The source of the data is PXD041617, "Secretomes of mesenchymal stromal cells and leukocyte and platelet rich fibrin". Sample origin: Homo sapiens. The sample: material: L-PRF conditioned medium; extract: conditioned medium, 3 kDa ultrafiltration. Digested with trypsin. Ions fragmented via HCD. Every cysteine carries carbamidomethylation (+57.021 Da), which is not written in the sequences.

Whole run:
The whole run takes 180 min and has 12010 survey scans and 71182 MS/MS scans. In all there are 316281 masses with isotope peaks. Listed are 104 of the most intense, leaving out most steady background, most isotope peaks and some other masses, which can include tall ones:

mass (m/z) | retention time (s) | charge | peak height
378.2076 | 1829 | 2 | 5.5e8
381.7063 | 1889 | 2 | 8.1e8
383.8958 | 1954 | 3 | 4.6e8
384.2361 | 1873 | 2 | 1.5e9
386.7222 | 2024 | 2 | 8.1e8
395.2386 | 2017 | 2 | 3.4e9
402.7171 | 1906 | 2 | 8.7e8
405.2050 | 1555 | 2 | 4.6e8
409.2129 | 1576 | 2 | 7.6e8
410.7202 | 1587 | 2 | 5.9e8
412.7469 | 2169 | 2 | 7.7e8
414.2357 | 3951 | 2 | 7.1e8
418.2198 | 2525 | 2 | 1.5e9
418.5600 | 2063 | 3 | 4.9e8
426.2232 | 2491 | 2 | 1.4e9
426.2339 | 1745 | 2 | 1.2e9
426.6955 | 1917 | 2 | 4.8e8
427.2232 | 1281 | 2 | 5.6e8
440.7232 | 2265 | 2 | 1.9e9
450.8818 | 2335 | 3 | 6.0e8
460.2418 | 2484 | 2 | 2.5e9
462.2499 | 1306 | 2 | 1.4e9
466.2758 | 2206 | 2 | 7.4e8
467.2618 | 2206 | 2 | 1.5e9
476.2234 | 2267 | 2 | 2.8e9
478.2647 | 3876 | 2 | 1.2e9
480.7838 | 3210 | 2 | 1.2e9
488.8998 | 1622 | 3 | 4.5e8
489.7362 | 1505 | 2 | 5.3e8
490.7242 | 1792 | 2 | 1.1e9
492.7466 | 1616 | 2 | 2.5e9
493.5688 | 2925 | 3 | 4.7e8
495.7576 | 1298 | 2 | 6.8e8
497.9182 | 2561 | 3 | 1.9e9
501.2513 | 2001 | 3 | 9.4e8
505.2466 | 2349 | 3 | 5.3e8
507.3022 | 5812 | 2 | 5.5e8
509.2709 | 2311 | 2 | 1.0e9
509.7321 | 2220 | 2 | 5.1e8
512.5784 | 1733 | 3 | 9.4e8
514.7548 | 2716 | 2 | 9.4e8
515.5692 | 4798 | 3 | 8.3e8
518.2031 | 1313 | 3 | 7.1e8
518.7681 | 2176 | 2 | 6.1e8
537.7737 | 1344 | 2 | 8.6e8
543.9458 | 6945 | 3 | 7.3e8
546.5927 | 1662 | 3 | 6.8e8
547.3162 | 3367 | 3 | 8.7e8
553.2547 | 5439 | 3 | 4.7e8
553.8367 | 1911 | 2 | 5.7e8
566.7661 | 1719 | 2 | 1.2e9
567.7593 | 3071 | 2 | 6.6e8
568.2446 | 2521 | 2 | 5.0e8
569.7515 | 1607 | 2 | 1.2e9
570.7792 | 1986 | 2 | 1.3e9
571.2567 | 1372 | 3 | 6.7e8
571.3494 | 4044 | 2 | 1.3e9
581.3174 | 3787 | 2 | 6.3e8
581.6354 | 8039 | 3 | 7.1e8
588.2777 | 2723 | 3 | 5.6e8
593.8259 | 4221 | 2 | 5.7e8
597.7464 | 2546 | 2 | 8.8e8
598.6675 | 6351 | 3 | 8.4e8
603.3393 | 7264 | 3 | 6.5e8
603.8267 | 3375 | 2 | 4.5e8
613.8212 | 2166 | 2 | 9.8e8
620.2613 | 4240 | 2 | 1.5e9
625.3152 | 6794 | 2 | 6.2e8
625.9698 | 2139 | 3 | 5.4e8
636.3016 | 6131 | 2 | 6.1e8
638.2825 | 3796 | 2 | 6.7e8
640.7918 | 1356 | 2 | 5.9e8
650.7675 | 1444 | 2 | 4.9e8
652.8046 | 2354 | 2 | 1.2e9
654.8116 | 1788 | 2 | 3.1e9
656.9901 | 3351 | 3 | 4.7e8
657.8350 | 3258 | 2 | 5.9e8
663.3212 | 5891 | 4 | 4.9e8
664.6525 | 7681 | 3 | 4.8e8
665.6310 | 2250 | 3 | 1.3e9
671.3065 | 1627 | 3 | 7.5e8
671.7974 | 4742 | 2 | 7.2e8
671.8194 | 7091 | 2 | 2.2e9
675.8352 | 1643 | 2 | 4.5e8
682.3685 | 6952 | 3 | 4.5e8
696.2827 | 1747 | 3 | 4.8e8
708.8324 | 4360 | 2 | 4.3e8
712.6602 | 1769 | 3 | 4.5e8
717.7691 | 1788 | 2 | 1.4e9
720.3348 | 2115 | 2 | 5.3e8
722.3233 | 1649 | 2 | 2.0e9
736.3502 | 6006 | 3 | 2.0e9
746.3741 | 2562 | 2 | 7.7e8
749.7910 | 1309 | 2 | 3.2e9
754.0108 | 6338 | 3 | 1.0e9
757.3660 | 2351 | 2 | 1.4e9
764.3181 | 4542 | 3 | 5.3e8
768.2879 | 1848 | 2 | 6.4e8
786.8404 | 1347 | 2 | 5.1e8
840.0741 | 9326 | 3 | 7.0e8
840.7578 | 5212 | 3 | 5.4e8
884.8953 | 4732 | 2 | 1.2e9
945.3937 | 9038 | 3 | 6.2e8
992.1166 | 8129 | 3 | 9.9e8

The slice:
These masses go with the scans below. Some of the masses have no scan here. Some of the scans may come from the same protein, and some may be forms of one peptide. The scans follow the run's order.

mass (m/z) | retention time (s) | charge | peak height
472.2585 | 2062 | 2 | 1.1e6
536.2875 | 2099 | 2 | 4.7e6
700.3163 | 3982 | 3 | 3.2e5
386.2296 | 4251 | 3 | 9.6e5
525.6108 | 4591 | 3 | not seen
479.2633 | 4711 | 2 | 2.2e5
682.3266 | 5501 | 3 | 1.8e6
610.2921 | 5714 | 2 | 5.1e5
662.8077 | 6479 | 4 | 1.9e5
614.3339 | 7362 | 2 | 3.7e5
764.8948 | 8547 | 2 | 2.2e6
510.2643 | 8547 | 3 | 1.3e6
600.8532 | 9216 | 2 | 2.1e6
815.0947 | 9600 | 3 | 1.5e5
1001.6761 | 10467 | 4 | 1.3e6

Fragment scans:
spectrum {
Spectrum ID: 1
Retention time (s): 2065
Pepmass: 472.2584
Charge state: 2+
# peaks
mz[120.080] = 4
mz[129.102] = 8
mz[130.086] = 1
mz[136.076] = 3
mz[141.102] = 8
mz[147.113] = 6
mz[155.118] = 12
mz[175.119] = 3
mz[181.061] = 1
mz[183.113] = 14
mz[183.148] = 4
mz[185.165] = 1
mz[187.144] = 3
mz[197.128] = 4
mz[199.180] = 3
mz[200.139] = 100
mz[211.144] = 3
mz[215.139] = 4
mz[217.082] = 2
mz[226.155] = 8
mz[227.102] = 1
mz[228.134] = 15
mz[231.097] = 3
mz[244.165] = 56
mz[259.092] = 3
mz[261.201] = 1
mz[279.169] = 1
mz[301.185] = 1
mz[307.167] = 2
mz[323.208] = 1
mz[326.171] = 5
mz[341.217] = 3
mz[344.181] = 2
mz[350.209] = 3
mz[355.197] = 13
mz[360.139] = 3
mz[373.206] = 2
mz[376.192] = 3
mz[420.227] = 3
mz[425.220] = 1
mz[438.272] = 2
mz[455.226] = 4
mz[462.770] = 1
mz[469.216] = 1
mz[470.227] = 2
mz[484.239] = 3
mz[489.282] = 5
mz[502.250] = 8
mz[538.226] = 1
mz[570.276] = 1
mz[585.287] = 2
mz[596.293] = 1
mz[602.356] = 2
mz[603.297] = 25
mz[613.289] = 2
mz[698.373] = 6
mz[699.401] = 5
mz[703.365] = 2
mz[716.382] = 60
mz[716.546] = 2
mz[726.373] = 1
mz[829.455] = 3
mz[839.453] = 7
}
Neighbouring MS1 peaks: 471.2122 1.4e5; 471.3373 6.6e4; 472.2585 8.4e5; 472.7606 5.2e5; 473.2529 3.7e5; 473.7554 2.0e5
Likeliest peptide: NILTEEPK (0.99)
Source protein: Serum paraoxonase/arylesterase 1 (PON1, P27169)
Annotation:
a2 200.139
y6 716.382
y2 244.165
y5 603.297
b2 228.134
y3-H2O 355.197
y1-H2O 129.102
y4 502.250
y2-H2O 226.155
y1 147.113
y6-H2O 698.373
LTE-H2O internal 326.171
LT internal 215.139
LT-H2O internal 197.128
y4-H2O 484.239
EE internal 259.092
TE internal 231.097
TEE internal 360.139
b3 341.217
LT-CO internal 187.144
y3 373.206
y5-H2O 585.287
LTE internal 344.181
y1-NH3 130.086
EP internal 227.102
b3-H2O 323.208

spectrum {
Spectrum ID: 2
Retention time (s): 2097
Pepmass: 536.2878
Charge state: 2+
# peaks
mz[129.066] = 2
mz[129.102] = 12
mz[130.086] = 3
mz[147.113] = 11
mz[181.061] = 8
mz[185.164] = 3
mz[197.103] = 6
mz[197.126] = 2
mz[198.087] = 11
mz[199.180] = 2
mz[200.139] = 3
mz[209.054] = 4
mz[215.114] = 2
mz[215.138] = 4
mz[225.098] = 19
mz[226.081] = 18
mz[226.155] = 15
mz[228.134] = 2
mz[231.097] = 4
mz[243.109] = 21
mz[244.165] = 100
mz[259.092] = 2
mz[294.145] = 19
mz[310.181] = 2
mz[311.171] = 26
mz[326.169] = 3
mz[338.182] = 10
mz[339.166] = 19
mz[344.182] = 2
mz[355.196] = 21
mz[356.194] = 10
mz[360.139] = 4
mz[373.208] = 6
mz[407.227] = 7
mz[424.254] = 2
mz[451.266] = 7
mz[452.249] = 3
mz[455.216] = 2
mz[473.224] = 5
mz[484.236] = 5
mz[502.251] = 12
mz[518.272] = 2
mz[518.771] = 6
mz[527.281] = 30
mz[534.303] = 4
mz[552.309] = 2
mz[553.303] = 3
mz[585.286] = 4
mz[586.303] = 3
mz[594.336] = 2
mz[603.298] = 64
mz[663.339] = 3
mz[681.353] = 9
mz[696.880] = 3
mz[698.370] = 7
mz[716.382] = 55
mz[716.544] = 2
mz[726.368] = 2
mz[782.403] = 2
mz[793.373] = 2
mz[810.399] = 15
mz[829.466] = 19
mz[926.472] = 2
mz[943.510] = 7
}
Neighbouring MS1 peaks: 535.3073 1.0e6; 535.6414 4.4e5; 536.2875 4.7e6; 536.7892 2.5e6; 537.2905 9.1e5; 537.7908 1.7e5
Compared with scan 1, this peptide measures about 128.06 Da heavier. Shared peaks include scan 1's y1, y2, y3, y4, y5 and y6. Moved by the same mass: scan 1's b2 to 356.194 (b3 here).
Likeliest peptide: QNILTEEPK (0.99)
Source protein: Serum paraoxonase/arylesterase 1 (PON1, P27169)
Annotation:
y2 244.165
y5 603.298
y6 716.382
precursor-H2O^2 527.281
b2 243.109
y3-H2O 355.196
y7 829.466
b2-H2O 225.098
b3-NH3 339.166
b2-NH3 226.081
b7-H2O 810.399
y2-H2O 226.155
y1-H2O 129.102
y4 502.251
y1 147.113
b3-H2O 338.182
b3 356.194
b6-H2O 681.353
y8 943.510
b4-H2O 451.266
y6-H2O 698.370
y3 373.208
y4-H2O 484.236
LTEE internal 473.224
TE internal 231.097
TEE internal 360.139
y5-H2O 585.286
LT internal 215.138
b5-NH3 553.303
y1-NH3 130.086
b4-NH3 452.249
NI-CO internal 200.139
LTE-H2O internal 326.169
NI internal 228.134
LTE internal 344.182
EE internal 259.092
b5-H2O 552.309
a2 215.114

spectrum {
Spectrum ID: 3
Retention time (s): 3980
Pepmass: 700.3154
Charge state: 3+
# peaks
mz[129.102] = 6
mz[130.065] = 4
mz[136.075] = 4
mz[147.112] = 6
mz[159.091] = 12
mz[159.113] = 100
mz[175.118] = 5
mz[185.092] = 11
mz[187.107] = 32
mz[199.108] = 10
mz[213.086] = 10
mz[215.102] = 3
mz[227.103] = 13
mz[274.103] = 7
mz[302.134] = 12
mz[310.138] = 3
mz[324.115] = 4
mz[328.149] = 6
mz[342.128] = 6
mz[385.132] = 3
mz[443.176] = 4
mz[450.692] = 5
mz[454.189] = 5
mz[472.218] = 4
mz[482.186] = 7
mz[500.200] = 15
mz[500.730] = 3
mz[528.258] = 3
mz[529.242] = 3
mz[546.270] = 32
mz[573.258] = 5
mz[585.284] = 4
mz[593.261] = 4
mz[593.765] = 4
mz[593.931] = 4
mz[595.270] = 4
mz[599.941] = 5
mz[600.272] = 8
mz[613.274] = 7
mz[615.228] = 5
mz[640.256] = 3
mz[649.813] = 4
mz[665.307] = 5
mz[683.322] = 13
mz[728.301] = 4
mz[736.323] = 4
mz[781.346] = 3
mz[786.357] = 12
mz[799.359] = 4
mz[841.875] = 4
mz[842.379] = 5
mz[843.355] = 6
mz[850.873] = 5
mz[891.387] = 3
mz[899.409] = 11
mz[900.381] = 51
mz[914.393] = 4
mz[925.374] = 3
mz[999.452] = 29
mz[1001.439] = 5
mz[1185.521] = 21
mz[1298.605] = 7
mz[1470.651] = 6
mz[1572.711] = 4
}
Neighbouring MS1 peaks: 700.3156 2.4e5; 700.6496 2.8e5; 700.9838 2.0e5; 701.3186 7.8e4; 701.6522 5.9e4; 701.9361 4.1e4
Likeliest peptide: SVDPETGDLWVGCHPNGMK (0.99)
Source protein: Serum paraoxonase/arylesterase 1 (PON1, P27169)
Annotation:
a2 159.113
y8 900.381
y5 546.270
b2 187.107
y9 999.452
y10 1185.521
PETGD internal 500.200
PE internal 227.103
y6 683.322
y14^2 786.357
b3 302.134
W immonium 159.091
DP-CO internal 185.092
y16^2 899.409
PE-CO internal 199.108
DP internal 213.086
y16^3+i 600.272
y11 1298.605
TGD internal 274.103
y1 147.112
PET internal 328.149
y1-H2O 129.102
y7 843.355
DPE internal 342.128
y13 1470.651
y15-NH3^2 842.379
VGCH internal 454.189
y15^2 850.873
y16^3 599.941
y8^2 450.692
y10^2+i 593.765
y11^2 649.813
GDLW internal 472.218
y15-H2O^2 841.875
b9 914.393
DPET internal 443.176
DPE-H2O internal 324.115
y10^2 593.261
VD internal 215.102
y5-NH3 529.242
PET-H2O internal 310.138

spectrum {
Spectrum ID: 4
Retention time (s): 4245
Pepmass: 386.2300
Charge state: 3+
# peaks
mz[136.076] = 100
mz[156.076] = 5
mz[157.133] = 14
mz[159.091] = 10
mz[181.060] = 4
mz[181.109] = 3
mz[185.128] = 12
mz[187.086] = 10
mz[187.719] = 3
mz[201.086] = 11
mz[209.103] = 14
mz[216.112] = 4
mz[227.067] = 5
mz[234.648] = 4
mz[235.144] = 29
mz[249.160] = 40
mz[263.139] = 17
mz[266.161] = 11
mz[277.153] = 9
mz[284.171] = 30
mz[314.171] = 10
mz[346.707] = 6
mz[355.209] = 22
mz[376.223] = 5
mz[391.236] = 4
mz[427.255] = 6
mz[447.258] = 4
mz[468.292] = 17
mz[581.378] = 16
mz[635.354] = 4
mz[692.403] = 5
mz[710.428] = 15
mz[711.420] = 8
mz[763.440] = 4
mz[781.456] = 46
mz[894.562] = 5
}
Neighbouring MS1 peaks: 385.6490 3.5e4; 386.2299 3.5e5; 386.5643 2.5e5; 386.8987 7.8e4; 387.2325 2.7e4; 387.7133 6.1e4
Likeliest peptide: VYIAELLAHK (0.99)
Source protein: Serum paraoxonase/arylesterase 1 (PON1, P27169)
Annotation:
Y immonium 136.076
y7 781.456
YI-CO internal 249.160
y2 284.171
a2 235.144
y3 355.209
y4 468.292
b2 263.139
y5 581.378
IA-CO internal 157.133
AH internal 209.103
IA internal 185.128
AE internal 201.086
y2-H2O 266.161
IAE internal 314.171
YI internal 277.153
IAEL internal 427.255
y6-H2O^2 346.707
y6-H2O 692.403
b3 376.223
b4 447.258
y7-H2O 763.440
y7^2 391.236
y4^2 234.648
AH-CO internal 181.109

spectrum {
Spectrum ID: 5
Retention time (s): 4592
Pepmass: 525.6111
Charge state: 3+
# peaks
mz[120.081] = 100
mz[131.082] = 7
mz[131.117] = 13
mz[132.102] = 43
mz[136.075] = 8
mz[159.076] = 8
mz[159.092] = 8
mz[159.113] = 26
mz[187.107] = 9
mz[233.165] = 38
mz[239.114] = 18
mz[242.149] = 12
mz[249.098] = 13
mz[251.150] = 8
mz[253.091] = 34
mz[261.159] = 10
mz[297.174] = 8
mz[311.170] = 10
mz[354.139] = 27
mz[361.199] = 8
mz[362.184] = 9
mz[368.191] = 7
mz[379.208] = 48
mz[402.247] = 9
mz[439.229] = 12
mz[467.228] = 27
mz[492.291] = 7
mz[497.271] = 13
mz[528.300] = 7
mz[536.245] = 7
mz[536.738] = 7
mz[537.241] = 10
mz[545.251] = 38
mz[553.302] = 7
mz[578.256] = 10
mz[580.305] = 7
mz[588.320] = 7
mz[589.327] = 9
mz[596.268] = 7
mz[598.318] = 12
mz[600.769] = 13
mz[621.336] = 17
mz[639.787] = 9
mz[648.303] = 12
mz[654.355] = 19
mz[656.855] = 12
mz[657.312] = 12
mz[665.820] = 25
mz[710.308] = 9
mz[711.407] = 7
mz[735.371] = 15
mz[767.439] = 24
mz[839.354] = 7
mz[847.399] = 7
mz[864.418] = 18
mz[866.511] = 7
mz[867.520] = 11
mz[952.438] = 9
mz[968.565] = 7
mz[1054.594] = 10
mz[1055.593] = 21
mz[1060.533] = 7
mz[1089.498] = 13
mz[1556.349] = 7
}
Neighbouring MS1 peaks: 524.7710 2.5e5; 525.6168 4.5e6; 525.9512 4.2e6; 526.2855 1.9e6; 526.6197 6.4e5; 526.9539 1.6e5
Likeliest peptide: LQHLENELTHDII (0.99)
Source protein: Alpha-1-antitrypsin (SERPINA1, P01009)
Annotation:
b3 379.208
y1 132.102
THD internal 354.139
b11^2 665.820
b7 864.418
b5 621.336
b6 735.371
y4 497.271
b2 242.149
y5 598.318
b11-NH3^2 657.312
b5^2 311.170
b3-NH3 362.184
b3-H2O 361.199
y6 711.407
b6^2 368.191
b4 492.291
b9-H2O 1060.533
y5-H2O 580.305
b7-NH3 847.399

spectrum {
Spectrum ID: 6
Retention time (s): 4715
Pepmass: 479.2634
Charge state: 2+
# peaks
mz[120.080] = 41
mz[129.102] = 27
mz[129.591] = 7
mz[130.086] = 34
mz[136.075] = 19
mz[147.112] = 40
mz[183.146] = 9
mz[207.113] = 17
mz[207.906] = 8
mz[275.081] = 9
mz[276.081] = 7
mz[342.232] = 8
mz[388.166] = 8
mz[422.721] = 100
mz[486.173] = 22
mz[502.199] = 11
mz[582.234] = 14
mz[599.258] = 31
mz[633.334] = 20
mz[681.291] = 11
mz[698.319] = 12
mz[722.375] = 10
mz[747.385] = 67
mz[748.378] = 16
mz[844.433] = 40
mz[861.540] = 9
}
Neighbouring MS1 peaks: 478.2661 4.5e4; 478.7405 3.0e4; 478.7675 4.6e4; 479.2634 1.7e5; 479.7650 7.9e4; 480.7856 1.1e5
Likeliest peptide: LPNCNLVK (0.99)
Source protein: Serum paraoxonase/arylesterase 1 (PON1, P27169)
Annotation:
y7^2 422.721
y6 747.385
y7 844.433
y1 147.112
y1-NH3 130.086
b5 599.258
y1-H2O 129.102
PNCN internal 486.173
y5 633.334
b5-NH3 582.234
a2 183.146
NC internal 275.081
CNL internal 388.166

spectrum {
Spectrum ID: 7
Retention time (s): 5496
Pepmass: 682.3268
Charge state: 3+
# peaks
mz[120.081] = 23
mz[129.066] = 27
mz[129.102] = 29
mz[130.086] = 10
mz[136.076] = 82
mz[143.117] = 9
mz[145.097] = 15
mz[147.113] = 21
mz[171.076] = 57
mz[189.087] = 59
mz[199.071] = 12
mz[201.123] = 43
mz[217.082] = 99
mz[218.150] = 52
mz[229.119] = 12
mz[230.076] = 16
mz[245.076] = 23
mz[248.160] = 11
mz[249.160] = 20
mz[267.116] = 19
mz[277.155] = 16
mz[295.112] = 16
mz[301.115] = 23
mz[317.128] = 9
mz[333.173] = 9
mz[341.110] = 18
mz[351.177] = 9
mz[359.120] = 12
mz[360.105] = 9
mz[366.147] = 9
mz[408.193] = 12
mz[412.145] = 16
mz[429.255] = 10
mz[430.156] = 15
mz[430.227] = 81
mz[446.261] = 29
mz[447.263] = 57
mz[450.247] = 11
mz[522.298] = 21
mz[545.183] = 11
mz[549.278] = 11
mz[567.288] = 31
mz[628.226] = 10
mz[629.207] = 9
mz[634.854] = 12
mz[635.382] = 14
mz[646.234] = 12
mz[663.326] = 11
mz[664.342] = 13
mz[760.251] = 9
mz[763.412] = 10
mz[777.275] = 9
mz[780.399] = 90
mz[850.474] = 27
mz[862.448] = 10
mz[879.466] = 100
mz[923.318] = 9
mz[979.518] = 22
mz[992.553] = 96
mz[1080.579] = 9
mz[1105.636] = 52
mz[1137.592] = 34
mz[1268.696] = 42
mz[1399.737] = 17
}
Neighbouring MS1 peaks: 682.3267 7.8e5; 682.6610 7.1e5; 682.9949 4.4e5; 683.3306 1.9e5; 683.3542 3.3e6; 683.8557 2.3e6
Likeliest peptide: TDEDNAMYLLVVNHPDAK (0.99)
Source protein: Serum paraoxonase/arylesterase 1 (PON1, P27169)
Annotation:
y8 879.466
b2 217.082
y9 992.553
y7 780.399
Y immonium 136.076
y4 430.227
a2 189.087
y10 1105.636
y2 218.150
y2-NH3 201.123
y11 1268.696
y5 567.288
y1-H2O 129.102
DE internal 245.076
DNA internal 301.115
y1 147.113
YL-CO internal 249.160
MY-CO internal 267.116
EDN-H2O internal 341.110
y12 1399.737
DN internal 230.076
MY internal 295.112
YL internal 277.155
EDNA internal 430.156
b6 646.234
y11^2 634.854
b2-H2O 199.071
EDN internal 359.120
MYL internal 408.193
y6-H2O 663.326
VVNH internal 450.247
y5-H2O 549.278
y8-NH3 862.448
b6-H2O 628.226
y1-NH3 130.086
VNH internal 351.177
NAM internal 317.128
b6-NH3 629.207
b7 777.275
y3 333.173
DED internal 360.105
AMY internal 366.147
b7-NH3 760.251

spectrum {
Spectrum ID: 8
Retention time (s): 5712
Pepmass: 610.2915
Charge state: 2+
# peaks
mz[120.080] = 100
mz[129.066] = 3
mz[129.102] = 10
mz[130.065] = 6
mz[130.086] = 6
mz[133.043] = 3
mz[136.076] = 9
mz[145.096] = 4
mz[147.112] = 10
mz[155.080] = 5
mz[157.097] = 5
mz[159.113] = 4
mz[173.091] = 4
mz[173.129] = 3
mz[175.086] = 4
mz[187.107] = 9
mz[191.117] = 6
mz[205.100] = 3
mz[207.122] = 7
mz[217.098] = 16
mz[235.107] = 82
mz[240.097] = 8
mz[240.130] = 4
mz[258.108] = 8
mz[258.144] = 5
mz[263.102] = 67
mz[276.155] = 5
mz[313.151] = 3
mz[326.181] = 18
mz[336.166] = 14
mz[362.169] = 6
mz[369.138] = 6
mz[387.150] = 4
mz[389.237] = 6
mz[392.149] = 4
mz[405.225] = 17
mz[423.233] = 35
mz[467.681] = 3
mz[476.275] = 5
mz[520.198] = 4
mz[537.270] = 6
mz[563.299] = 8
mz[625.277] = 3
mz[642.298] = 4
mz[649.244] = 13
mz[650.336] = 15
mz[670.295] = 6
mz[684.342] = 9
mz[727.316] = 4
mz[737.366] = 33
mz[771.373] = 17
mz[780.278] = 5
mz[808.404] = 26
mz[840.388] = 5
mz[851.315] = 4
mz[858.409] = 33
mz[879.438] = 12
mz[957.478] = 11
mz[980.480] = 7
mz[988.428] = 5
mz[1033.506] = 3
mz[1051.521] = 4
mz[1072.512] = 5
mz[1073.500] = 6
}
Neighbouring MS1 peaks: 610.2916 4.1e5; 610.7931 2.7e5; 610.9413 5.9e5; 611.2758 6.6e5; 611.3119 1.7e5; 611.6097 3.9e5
Likeliest peptide: FDVSSFNPHGI (0.99)
Source protein: Serum paraoxonase/arylesterase 1 (PON1, P27169)
Annotation:
F immonium 120.080
a2 235.107
b2 263.102
y4 423.233
y8 858.409
y3 326.181
y4-H2O 405.225
y7 771.373
y9 957.478
VS internal 187.107
y6 684.342
y5 537.270
b3 362.169
y10 1072.512
y8-H2O 840.388
VS-CO internal 159.113

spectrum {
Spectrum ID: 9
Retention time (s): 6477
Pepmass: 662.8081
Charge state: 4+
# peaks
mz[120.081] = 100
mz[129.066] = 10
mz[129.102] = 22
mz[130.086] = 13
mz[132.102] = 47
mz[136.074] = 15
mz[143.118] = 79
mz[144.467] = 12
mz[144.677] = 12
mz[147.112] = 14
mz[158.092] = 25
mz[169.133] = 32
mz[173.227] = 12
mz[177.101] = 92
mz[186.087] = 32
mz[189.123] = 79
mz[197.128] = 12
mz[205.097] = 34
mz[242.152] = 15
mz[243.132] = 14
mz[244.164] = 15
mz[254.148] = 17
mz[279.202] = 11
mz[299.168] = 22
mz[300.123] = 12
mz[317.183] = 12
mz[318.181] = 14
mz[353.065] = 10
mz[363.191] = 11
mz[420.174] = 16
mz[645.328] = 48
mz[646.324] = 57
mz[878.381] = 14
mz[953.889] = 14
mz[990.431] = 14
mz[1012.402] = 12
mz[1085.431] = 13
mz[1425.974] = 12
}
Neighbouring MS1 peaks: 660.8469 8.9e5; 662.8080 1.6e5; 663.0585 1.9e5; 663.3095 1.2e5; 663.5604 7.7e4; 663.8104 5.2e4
Likeliest peptide: not identified

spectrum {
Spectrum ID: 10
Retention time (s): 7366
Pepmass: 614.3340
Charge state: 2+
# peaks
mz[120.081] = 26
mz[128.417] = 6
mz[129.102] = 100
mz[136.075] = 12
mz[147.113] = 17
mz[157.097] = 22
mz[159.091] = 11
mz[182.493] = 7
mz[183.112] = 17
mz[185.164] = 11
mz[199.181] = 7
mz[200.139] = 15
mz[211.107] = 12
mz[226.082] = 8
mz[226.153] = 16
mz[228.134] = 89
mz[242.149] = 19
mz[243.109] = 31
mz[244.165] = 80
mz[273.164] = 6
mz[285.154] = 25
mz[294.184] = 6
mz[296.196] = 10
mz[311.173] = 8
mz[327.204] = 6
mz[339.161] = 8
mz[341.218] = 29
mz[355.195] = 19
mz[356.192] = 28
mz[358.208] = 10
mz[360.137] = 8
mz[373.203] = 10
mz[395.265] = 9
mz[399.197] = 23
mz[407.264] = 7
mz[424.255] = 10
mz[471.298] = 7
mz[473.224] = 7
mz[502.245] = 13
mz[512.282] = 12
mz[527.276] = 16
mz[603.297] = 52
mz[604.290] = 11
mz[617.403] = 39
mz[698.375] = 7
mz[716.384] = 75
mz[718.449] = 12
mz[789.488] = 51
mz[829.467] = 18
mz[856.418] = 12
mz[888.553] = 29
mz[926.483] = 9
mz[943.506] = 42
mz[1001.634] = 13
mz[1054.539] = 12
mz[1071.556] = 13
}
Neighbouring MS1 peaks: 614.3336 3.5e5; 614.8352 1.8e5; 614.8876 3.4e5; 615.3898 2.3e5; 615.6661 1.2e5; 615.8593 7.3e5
Relative to scan 2, this peptide measures about 156.09 Da heavier. Shared peaks include scan 2's y1, y2, y3, y4, y5, y6, y7 and y8. Shifted by that mass: scan 2's b2 to 399.197 (b3 here), b3 to 512.282 (b4 here).
Likeliest peptide: (carb)-IQNILTEEPK (0.90)
Source protein: Serum paraoxonase/arylesterase 1 (PON1, P27169)
Annotation:
a1 129.102
NI internal 228.134
y2 244.165
y6 716.384
y5 603.297
y8 943.506
QN internal 243.109
NIL internal 341.218
QNI internal 356.192
b2 285.154
b3 399.197
b1 157.097
y3-H2O 355.195
y7 829.467
y1 147.113
y2-H2O 226.153
y9-H2O^2 527.276
NI-CO internal 200.139
y9 1071.556
y4 502.245
b4 512.282
y9-NH3 1054.539
y3 373.203
y8-NH3 926.483
TEE internal 360.137
LTEE internal 473.224
y6-H2O 698.375

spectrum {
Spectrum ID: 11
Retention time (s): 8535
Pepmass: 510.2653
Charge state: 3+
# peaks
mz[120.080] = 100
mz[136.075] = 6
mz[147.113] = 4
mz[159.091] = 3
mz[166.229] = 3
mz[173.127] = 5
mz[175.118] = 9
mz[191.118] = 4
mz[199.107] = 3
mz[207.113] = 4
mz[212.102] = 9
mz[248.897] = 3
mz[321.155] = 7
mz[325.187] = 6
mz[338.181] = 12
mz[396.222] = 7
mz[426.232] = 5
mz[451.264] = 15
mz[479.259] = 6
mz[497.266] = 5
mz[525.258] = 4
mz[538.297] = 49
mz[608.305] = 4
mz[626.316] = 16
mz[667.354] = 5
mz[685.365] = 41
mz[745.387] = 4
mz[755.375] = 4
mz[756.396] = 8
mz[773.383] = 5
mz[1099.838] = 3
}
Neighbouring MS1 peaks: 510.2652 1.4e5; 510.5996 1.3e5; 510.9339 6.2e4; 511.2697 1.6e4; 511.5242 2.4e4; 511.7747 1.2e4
Likeliest peptide: TPNLAEFAFSLYR (0.99)
Source protein: Alpha-1-antitrypsin (SERPINA1, P01009)
Annotation:
F immonium 120.080
y4 538.297
y5 685.365
b6 626.316
y3 451.264
y2 338.181
PN internal 212.102
y1 175.118
y6 756.396
y2-NH3 321.155
PNLA internal 396.222
PNL internal 325.187
Y immonium 136.075
b5-H2O 479.259
b7 773.383
y5-H2O 667.354
b4 426.232
b5 497.266
b7-H2O 755.375
b6-H2O 608.305
a7 745.387
b2 199.107

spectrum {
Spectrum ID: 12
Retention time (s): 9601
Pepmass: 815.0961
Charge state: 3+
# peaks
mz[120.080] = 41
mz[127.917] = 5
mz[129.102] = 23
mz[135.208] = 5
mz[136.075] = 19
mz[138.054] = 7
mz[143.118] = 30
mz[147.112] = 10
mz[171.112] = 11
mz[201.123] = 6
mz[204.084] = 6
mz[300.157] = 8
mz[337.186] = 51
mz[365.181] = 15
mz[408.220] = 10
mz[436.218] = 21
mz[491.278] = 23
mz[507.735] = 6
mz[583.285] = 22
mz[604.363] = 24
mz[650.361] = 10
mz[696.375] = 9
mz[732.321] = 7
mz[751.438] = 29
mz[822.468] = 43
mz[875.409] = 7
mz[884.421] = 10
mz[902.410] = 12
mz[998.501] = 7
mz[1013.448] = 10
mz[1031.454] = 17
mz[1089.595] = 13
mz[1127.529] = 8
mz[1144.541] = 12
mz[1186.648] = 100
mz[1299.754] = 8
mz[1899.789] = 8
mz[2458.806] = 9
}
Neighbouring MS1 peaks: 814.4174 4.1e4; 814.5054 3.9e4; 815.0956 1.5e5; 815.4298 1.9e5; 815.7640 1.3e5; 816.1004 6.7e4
Likeliest peptide: GIETGSEDLEILPN(-nh3)GLAFISSGLK (0.40)
Source protein: Serum paraoxonase/arylesterase 1 (PON1, P27169), if the peptide is right
Annotation:
y12 1186.648
y8 822.468
F immonium 120.080
a2 143.118
y7 751.438
y6 604.363
y5 491.278
y1-H2O 129.102
PN(-nh3)GLAF internal 583.285
PN(-nh3)GLA internal 436.218
b10 1031.454
LPN(-nh3)G internal 365.181
y11 1089.595
b9 902.410
b11 1144.541
b2 171.112
y13^2 650.361
y1 147.112
b10-H2O 1013.448
b3 300.157
y13 1299.754
IS internal 201.123

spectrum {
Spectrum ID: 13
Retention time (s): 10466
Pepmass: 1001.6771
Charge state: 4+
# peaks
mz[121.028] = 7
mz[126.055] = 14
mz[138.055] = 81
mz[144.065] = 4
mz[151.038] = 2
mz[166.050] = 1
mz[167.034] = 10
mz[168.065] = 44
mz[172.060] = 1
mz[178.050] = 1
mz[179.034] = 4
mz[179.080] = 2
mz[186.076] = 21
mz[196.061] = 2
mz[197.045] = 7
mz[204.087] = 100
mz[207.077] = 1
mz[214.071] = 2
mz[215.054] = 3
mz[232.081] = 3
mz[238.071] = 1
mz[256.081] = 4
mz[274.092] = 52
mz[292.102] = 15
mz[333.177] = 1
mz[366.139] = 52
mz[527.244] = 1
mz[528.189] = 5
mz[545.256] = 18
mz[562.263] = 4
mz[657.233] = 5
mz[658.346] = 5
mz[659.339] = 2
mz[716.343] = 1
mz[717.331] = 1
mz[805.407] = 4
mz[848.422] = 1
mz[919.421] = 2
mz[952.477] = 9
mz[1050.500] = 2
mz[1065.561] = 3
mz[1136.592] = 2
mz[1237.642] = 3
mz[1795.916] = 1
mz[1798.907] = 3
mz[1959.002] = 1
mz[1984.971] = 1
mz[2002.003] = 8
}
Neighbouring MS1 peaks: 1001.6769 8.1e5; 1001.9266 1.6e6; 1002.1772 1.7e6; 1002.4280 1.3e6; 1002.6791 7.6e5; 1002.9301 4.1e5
Likeliest peptide: unassigned

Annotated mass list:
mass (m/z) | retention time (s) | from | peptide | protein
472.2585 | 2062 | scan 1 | NILTEEPK | PON1
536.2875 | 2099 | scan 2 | QNILTEEPK | PON1
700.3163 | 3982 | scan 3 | SVDPETGDLWVGCHPNGMK | PON1
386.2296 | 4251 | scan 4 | VYIAELLAHK | PON1
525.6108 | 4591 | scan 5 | LQHLENELTHDII | SERPINA1
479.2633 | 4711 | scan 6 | LPNCNLVK | PON1
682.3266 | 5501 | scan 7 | TDEDNAMYLLVVNHPDAK | PON1
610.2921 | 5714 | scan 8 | FDVSSFNPHGI | PON1
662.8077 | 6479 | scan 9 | unknown | -
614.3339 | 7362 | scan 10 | (carb)-IQNILTEEPK | PON1
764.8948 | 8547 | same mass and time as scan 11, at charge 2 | TPNLAEFAFSLYR | SERPINA1
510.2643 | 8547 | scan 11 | TPNLAEFAFSLYR | SERPINA1
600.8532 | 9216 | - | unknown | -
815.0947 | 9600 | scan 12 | GIETGSEDLEILPN(-nh3)GLAFISSGLK (only a guess) | PON1, if the peptide is right
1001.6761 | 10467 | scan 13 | unknown | -

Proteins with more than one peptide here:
- Scans 1, 2, 3, 4, 6, 7, 8 and 10: 8 peptides of Serum paraoxonase/arylesterase 1 (PON1, P27169). These scans cover residues 39-46, 107-117, 121-138, 235-244, 272-290 and 307-316 of its 355 residues. Scan 12 may belong here too.
- Scans 5 and 11: 2 peptides of Alpha-1-antitrypsin (SERPINA1, P01009). These scans cover residues 51-63 and 284-296 of its 418 residues.